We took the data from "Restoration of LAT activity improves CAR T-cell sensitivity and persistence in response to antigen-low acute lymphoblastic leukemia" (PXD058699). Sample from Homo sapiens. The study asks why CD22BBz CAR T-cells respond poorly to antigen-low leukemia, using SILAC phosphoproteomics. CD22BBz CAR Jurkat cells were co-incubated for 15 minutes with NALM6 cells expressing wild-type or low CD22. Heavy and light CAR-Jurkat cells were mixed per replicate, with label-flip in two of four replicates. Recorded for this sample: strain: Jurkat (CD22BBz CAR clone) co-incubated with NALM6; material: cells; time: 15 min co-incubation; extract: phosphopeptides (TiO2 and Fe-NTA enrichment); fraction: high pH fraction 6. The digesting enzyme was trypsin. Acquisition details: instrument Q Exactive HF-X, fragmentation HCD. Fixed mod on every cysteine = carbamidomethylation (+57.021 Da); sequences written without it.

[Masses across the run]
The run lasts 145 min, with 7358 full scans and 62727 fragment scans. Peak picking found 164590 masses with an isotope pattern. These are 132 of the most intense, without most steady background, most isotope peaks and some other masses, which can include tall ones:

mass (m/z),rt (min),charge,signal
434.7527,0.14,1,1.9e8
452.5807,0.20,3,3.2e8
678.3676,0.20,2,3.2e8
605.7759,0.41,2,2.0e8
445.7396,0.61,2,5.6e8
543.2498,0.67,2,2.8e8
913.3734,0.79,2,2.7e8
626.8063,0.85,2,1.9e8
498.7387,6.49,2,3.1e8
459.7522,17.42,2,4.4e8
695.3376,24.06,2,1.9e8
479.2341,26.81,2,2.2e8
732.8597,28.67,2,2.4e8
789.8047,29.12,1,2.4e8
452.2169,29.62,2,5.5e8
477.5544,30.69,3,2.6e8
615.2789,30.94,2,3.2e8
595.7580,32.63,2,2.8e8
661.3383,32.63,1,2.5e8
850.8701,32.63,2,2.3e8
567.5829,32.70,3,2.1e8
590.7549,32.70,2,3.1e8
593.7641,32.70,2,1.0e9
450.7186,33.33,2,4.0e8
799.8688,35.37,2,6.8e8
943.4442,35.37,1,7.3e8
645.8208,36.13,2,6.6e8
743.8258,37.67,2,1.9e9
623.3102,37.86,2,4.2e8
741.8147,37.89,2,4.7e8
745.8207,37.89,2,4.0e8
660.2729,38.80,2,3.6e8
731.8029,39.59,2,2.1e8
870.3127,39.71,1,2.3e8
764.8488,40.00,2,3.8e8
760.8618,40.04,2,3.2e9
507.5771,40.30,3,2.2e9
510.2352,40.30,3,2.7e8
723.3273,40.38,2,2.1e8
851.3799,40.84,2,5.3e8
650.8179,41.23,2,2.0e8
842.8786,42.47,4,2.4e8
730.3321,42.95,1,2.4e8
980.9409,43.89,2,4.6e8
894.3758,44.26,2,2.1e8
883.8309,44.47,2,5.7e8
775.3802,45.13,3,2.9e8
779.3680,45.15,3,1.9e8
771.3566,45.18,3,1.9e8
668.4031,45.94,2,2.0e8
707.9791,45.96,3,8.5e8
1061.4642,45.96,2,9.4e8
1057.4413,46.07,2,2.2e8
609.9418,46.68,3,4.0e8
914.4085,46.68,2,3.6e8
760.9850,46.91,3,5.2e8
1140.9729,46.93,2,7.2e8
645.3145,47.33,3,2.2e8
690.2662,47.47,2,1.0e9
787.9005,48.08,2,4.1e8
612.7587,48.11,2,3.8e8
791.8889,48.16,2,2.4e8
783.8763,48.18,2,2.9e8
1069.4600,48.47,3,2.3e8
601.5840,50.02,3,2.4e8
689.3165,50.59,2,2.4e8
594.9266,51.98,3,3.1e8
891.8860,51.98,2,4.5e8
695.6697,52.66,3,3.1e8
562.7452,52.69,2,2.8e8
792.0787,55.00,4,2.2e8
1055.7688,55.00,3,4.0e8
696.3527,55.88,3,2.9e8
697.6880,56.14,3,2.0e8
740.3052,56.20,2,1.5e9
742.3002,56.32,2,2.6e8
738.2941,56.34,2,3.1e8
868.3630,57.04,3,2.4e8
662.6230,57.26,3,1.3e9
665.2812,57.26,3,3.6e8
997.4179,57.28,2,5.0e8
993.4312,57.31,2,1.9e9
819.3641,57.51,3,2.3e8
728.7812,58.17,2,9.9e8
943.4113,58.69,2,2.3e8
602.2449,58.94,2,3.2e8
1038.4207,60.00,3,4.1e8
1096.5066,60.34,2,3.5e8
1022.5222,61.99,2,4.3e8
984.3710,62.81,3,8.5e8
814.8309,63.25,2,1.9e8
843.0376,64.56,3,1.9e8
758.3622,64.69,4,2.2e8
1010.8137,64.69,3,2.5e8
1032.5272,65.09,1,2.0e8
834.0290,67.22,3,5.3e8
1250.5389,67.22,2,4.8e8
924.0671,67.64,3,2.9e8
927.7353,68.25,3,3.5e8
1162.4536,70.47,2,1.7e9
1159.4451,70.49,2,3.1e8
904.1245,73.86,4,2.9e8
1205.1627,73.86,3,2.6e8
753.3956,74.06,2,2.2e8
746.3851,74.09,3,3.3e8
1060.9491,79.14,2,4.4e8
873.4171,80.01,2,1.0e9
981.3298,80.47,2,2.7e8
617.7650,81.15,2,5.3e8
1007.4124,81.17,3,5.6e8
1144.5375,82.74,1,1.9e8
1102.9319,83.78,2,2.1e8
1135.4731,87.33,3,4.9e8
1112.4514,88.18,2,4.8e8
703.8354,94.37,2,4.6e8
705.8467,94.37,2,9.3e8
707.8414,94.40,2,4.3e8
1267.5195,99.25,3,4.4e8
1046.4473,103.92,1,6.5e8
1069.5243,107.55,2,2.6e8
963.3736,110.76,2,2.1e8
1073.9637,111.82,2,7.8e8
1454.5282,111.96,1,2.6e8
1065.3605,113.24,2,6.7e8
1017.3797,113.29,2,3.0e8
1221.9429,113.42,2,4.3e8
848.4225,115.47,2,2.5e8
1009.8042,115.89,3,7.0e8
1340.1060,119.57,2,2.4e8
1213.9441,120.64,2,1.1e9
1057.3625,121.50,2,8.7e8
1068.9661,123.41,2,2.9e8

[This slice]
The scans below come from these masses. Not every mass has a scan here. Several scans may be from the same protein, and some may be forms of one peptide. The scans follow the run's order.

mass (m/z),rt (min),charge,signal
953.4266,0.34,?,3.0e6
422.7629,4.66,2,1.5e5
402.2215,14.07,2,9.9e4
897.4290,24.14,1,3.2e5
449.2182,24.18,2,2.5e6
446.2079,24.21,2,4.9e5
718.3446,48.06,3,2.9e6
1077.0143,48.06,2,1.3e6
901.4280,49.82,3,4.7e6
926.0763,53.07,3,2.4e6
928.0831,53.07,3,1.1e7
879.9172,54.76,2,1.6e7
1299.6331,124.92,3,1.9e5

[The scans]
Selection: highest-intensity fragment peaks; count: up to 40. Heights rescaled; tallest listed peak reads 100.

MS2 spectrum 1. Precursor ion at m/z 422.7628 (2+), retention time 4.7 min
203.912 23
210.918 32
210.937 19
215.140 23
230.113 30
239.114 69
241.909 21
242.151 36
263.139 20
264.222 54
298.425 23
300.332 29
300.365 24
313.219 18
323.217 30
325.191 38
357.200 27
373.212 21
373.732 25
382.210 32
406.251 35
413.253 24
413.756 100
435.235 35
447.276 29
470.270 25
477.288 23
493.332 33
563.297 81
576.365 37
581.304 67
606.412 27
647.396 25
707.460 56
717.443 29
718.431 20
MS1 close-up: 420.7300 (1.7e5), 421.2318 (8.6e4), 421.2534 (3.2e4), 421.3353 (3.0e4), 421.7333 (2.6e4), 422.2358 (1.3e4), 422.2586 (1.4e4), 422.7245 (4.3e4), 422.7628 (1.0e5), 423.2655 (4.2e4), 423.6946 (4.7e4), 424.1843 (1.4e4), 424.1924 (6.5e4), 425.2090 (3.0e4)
Peak annotations:
ion	m/z
internal TL	215.140
internal TQ	230.113
b2	239.114
internal QI	242.151
y2	264.222
precursor-H2O²⁺	413.756
b4-H2O	435.235
y4	493.332
b5-H2O	563.297
b5	581.304
y5	606.412
y6	707.460
Peptide call: HTLTQIK(+4.03)
Match confidence: 0.98
Protein: T-complex protein 1 subunit zeta (CCT6A, P40227)

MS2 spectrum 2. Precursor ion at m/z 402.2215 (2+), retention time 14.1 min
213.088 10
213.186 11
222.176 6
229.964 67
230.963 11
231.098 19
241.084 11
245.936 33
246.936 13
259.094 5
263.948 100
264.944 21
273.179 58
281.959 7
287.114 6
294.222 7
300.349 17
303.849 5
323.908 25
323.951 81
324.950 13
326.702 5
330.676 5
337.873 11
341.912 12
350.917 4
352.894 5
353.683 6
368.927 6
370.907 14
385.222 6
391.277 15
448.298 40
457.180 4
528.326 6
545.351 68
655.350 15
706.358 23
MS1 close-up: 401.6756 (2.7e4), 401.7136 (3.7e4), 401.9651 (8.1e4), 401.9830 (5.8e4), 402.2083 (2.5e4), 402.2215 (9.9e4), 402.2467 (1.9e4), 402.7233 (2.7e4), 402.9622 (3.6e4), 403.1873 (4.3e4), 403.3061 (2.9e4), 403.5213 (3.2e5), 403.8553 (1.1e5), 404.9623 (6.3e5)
Peak annotations:
ion	m/z
a2	231.098
b2-H2O	241.084
b2	259.094
y5²⁺	273.179
y2	294.222
y3	391.277
y4	448.298
y5-NH3	528.326
y5	545.351
Peptide call: EEPGPLR(+6.02)
Match confidence: 0.98
Protein: Endonuclease III-like protein 1 (NTHL1, P78549)

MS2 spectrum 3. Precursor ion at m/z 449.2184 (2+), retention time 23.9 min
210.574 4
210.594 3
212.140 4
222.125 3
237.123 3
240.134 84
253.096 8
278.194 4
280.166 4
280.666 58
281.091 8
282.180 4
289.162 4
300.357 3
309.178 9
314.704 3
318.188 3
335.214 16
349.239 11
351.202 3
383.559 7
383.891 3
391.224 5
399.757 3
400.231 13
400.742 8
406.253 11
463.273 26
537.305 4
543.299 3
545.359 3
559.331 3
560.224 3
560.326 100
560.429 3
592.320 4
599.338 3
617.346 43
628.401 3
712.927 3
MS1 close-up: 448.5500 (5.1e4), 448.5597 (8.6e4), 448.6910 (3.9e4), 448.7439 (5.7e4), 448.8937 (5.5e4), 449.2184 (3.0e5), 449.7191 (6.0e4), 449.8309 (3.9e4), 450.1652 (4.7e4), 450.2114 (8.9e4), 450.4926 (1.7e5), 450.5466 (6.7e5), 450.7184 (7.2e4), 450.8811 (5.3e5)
Peak annotations:
ion	m/z
b3-H3PO4	240.134
a2	253.096
y2	278.194
y6²⁺	280.666
b2	281.091
y7²⁺	309.178
y3-NH3	318.188
y3	335.214
precursor-H3PO4²⁺	400.231
y4	406.253
y5	463.273
y6-NH3	543.299
y6	560.326
y7	617.346
Peptide call: S(+79.97)LGPGAGPR(+6.02)
Match confidence: 0.99
Protein: Endonuclease III-like protein 1 (NTHL1, P78549)

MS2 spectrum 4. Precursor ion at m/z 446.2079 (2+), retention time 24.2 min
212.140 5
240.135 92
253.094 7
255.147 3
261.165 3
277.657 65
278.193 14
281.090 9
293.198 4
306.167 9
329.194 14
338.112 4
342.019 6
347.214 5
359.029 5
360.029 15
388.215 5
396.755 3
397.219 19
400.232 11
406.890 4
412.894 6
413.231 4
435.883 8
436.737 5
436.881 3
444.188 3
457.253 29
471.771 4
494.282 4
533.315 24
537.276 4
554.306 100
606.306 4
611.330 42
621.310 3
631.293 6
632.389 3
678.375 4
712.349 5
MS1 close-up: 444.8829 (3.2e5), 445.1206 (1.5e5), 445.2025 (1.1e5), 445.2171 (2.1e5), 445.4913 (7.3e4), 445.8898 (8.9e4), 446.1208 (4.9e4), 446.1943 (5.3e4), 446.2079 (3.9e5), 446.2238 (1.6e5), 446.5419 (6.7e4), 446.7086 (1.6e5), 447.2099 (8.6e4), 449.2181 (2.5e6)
Relative to scan 3, this peptide measures about 6.02 Da lighter. Recurring here: scan 3's b2. Shifted by that mass, divided by the ion's charge: that scan's y3 to 329.194, y4 to 400.232, y5 to 457.253, y6 to 554.306, y6²⁺ to 277.657.
Peak annotations:
ion	m/z
b3-H3PO4	240.135
a2	253.094
y2-NH3	255.147
y6²⁺	277.657
b2	281.090
y7²⁺	306.167
y3	329.194
b3	338.112
precursor-H3PO4²⁺	397.219
y4	400.232
y5	457.253
y6-NH3	537.276
y6	554.306
y7	611.330
Peptide call: S(+79.97)LGPGAGPR
Match confidence: 0.99
Protein: Endonuclease III-like protein 1 (NTHL1, P78549)

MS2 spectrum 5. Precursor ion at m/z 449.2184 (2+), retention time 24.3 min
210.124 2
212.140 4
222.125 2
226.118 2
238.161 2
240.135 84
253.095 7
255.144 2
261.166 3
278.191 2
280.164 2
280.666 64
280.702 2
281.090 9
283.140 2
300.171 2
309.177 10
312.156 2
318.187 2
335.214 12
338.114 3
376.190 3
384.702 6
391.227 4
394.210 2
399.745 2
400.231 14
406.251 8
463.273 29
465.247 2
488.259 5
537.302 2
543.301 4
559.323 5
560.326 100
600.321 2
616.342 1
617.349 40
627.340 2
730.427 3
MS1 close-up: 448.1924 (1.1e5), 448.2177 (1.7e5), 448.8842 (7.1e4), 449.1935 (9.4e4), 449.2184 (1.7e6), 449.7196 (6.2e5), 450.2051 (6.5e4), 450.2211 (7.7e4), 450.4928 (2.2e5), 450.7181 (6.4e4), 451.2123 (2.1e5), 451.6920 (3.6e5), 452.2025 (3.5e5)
Same precursor as scan 3 and at about the same time. The peaks in common include scan 3's y2, y3, y4, y5, y6, y6²⁺, y7 and y7²⁺.
Peak annotations:
ion	m/z
internal PGA	226.118
b3-H3PO4	240.135
a2	253.095
y2-NH3	261.166
y2	278.191
y6²⁺	280.666
b2	281.090
internal GPGA	283.140
y7²⁺	309.177
y3-NH3	318.187
y3	335.214
b3	338.114
b5-H3PO4	394.210
precursor-H3PO4²⁺	400.231
y4	406.251
y5	463.273
b6-H3PO4	465.247
y6-NH3	543.301
y6	560.326
y7-NH3	600.321
y7	617.349
y8	730.427
Peptide call: S(+79.97)LGPGAGPR(+6.02)
Match confidence: 0.99
Protein: Endonuclease III-like protein 1 (NTHL1, P78549)

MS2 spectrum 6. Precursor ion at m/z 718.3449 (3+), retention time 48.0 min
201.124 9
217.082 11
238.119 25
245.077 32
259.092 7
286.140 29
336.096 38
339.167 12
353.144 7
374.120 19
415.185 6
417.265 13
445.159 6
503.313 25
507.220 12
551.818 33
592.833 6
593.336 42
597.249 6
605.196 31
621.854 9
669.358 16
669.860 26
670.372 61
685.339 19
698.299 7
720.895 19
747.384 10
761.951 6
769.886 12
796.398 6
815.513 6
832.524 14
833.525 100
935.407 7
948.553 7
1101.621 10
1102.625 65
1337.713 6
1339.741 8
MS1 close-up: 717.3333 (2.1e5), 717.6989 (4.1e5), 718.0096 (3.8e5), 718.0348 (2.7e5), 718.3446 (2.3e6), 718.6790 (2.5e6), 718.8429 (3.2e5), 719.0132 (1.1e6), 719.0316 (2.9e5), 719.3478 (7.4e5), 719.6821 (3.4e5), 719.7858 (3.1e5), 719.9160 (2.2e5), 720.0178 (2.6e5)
Peak annotations:
ion	m/z
internal DE-CO	217.082
internal DE	245.077
internal EE	259.092
b3	286.140
internal PGT(+79.97)	336.096
internal DEE	374.120
b4	415.185
y8²⁺	417.265
internal DEEA	445.159
y5	503.313
y11²⁺	551.818
y12-H3PO4²⁺	593.336
b6-H2O	597.249
internal PGT(+79.97)PGD	605.196
y14-H3PO4²⁺	670.372
b7-H2O	698.299
y15-H3PO4²⁺	720.895
y15²⁺	769.886
y16-H2O²⁺	796.398
y8-H2O	815.513
y8	833.525
y9	948.553
y11	1102.625
y14-H3PO4	1339.741
Peptide call: GLDEEATPGT(+79.97)PGDPAR(+6.02)PPASK(+4.03)
Match confidence: 0.99
Protein: Cytoplasmic tRNA 2-thiolation protein 1 (CTU1, Q7Z7A3)

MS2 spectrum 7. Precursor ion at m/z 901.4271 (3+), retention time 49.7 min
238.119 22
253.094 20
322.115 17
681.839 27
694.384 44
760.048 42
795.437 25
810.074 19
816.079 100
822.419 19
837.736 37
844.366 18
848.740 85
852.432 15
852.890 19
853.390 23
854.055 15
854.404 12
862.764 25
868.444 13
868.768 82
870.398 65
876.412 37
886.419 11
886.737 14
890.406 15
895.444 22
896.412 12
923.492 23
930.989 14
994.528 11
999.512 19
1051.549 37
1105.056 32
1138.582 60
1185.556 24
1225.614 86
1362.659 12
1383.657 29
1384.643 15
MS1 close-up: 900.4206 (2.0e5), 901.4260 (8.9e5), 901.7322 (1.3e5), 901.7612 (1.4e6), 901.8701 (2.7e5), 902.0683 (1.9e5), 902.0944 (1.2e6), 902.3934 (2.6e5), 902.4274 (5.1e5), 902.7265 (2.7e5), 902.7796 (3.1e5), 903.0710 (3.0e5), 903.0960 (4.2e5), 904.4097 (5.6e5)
Peak annotations:
ion	m/z
b3-H2O	238.119
y13²⁺	681.839
y6	694.384
y7	795.437
y25³⁺	848.740
precursor-H3PO4³⁺	868.768
y8	923.492
y19²⁺	930.989
y9	994.528
y20²⁺	999.512
y10	1051.549
y22²⁺	1105.056
y11	1138.582
y12	1225.614
y13	1362.659
Peptide call: SAPAS(+79.97)PNHAGVLSAHSSGAQTPESLSR(+6.02)
Match confidence: 0.55
Other candidates: S(+79.97)APASPNHAGVLSAHSSGAQTPESLSR(+6.02) (0.35)
The doubt is over which residue is modified.
Protein: Forkhead box protein K2 (FOXK2, Q01167)

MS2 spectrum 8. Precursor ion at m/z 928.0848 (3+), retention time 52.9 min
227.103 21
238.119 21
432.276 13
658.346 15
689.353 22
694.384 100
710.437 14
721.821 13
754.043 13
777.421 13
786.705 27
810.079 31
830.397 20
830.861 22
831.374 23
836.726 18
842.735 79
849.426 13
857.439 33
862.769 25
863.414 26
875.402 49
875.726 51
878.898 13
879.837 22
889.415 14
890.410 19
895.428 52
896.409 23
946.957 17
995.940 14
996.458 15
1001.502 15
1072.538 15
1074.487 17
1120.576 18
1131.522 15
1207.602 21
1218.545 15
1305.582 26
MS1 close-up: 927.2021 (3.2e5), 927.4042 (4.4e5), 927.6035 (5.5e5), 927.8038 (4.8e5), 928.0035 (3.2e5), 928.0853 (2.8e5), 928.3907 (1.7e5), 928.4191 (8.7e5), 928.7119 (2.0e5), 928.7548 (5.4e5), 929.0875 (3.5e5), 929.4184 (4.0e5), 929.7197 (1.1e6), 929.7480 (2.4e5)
Peak annotations:
ion	m/z
b3-H2O	238.119
y6	694.384
y13²⁺	721.821
y7-H3PO4	777.421
y7	875.402
b19²⁺	890.410
precursor-H3PO4³⁺	895.428
b21-H3PO4²⁺	995.940
y9	1074.487
y11-H3PO4	1120.576
y10	1131.522
y12-H3PO4	1207.602
y11	1218.545
y12	1305.582
Peptide call: SAPAS(+79.97)PNHAGVLSAHSSGAQT(+79.97)PESLSR(+6.02)
Match confidence: 0.45
Other candidates: SAPASPNHAGVLS(+79.97)AHSSGAQT(+79.97)PESLSR(+6.02) (0.25); S(+79.97)APASPNHAGVLSAHSSGAQT(+79.97)PESLSR(+6.02) (0.15)
The doubt is over which residue is modified.
Protein: Forkhead box protein K2 (FOXK2, Q01167)

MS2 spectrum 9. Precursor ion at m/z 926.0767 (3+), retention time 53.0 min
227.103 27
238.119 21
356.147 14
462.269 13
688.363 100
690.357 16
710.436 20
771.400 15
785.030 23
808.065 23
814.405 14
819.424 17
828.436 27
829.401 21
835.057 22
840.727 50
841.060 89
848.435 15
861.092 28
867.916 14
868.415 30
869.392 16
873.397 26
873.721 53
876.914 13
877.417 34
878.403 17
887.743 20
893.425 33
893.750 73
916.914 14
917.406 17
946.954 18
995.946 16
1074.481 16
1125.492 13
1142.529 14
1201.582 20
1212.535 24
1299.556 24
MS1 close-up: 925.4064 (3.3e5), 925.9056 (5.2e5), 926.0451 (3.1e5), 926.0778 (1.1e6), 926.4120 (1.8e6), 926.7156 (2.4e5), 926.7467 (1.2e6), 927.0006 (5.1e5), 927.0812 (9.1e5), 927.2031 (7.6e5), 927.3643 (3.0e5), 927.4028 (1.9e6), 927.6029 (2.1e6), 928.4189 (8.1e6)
Peak annotations:
ion	m/z
b3-H2O	238.119
y4	462.269
y6	688.363
b15-H3PO4²⁺	690.357
y7-H3PO4	771.400
y7	869.392
precursor-H3PO4³⁺	893.425
b21-H3PO4²⁺	995.946
y10	1125.492
y12-H3PO4	1201.582
y11	1212.535
y12	1299.556
Peptide call: SAPAS(+79.97)PNHAGVLSAHSSGAQT(+79.97)PESLSR
Match confidence: 0.35
Other candidates: S(+79.97)APASPNHAGVLSAHSSGAQT(+79.97)PESLSR (0.15); SAPASPNHAGVLS(+79.97)AHSSGAQT(+79.97)PESLSR (0.10); something else (0.40)
The doubt is over which residue is modified.
Protein: Forkhead box protein K2 (FOXK2, Q01167), if the peptide is right

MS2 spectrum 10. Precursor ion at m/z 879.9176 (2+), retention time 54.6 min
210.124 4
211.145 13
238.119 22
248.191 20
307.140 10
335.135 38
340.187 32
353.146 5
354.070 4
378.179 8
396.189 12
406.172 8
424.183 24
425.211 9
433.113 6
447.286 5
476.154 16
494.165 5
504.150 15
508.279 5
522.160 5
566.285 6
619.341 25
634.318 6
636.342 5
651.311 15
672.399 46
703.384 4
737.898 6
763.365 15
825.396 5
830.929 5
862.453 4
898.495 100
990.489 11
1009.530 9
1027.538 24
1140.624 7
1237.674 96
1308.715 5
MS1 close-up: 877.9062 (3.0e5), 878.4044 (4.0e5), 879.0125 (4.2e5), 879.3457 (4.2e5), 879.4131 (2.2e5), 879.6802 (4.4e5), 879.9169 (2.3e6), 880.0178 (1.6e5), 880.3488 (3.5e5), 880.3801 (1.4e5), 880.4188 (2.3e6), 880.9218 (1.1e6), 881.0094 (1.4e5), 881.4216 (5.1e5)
Peak annotations:
ion	m/z
internal PL	211.145
y2	248.191
internal PLE	340.187
b4-H3PO4	353.146
b3	354.070
b5-H3PO4	424.183
b4-H2O	433.113
y4	447.286
a5	494.165
b5-H2O	504.150
internal PAPLE	508.279
b5	522.160
internal PLEPE	566.285
y12²⁺	619.341
b7-H3PO4	634.318
y7	672.399
y14²⁺	703.384
y15-H3PO4²⁺	737.898
b8-H3PO4	763.365
precursor-H3PO4²⁺	830.929
y9	898.495
y10-H2O	1009.530
y10	1027.538
y11	1140.624
y12	1237.674
y13	1308.715
Peptide call: EGS(+79.97)PAPLEPEPGAAQPK(+4.03)
Match confidence: 0.99
Protein: Forkhead box protein K2 (FOXK2, Q01167)

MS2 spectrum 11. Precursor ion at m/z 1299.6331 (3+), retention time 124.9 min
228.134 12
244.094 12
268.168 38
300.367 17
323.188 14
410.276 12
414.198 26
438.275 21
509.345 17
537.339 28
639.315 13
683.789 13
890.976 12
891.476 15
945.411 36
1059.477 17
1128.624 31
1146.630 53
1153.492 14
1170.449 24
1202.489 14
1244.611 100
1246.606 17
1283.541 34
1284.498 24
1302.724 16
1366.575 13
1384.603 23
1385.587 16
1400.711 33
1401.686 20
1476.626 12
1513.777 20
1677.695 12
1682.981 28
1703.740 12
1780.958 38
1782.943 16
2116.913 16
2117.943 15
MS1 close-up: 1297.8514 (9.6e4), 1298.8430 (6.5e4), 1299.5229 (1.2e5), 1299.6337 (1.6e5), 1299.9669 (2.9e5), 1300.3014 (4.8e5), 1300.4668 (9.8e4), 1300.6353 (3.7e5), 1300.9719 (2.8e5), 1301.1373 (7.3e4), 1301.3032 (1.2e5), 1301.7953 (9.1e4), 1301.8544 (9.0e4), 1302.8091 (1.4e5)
Peak annotations:
ion	m/z
internal VQ	228.134
internal QD	244.094
internal VPA	268.168
y3	323.188
b4	414.198
internal PAVLG	438.275
internal PAVLGV	537.339
b7	639.315
y18²⁺	890.976
y18²⁺ M+1	891.476
y12-H3PO4	1146.630
b12	1170.449
y12	1244.611
b13	1283.541
y14-H3PO4	1302.724
b14-H2O	1366.575
b14	1384.603
y14	1400.711
y15	1513.777
y18-H3PO4	1682.981
y18	1780.958
b20	2116.913
Peptide call: LGQDPGADDDGEITYENVQVPAVLGVPSSLASS(+79.97)VLGDK(+4.03)
Match confidence: 0.55
Other candidates: LGQDPGADDDGEITYENVQVPAVLGVPSSLAS(+79.97)SVLGDK(+4.03) (0.30); something else (0.15)
The doubt is over which residue is modified.
Protein: B-cell differentiation antigen CD72 (CD72, P21854)

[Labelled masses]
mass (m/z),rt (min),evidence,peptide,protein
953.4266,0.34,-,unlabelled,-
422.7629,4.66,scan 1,HTLTQIK(+4.03),CCT6A
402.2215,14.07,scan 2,EEPGPLR(+6.02),NTHL1
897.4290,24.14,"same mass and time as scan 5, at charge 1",S(+79.97)LGPGAGPR(+6.02),NTHL1
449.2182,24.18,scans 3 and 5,S(+79.97)LGPGAGPR(+6.02),NTHL1
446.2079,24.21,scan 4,S(+79.97)LGPGAGPR,NTHL1
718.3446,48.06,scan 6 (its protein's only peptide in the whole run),GLDEEATPGT(+79.97)PGDPAR(+6.02)PPASK(+4.03),CTU1 (rests on one peptide)
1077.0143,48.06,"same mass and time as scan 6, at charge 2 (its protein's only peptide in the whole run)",GLDEEATPGT(+79.97)PGDPAR(+6.02)PPASK(+4.03),CTU1 (rests on one peptide)
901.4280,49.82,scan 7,SAPAS(+79.97)PNHAGVLSAHSSGAQTPESLSR(+6.02) (site uncertain),FOXK2
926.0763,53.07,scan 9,SAPAS(+79.97)PNHAGVLSAHSSGAQT(+79.97)PESLSR (only a guess),"FOXK2, if the peptide is right"
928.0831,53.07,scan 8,SAPAS(+79.97)PNHAGVLSAHSSGAQT(+79.97)PESLSR(+6.02) (site uncertain),FOXK2
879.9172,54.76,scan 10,EGS(+79.97)PAPLEPEPGAAQPK(+4.03),FOXK2
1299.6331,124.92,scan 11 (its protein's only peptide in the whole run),LGQDPGADDDGEITYENVQVPAVLGVPSSLASS(+79.97)VLGDK(+4.03) (site uncertain),CD72 (rests on one peptide)

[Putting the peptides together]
- Scans 2, 3, 4 and 5: 2 peptides of Endonuclease III-like protein 1 (NTHL1, P78549). These scans cover residues 14-22 and 26-32 of its 304 residues.
- Scans 7, 8 and 10: 2 peptides of Forkhead box protein K2 (FOXK2, Q01167). These scans cover residues 369-412 of its 660 residues. Scan 9 may belong here too.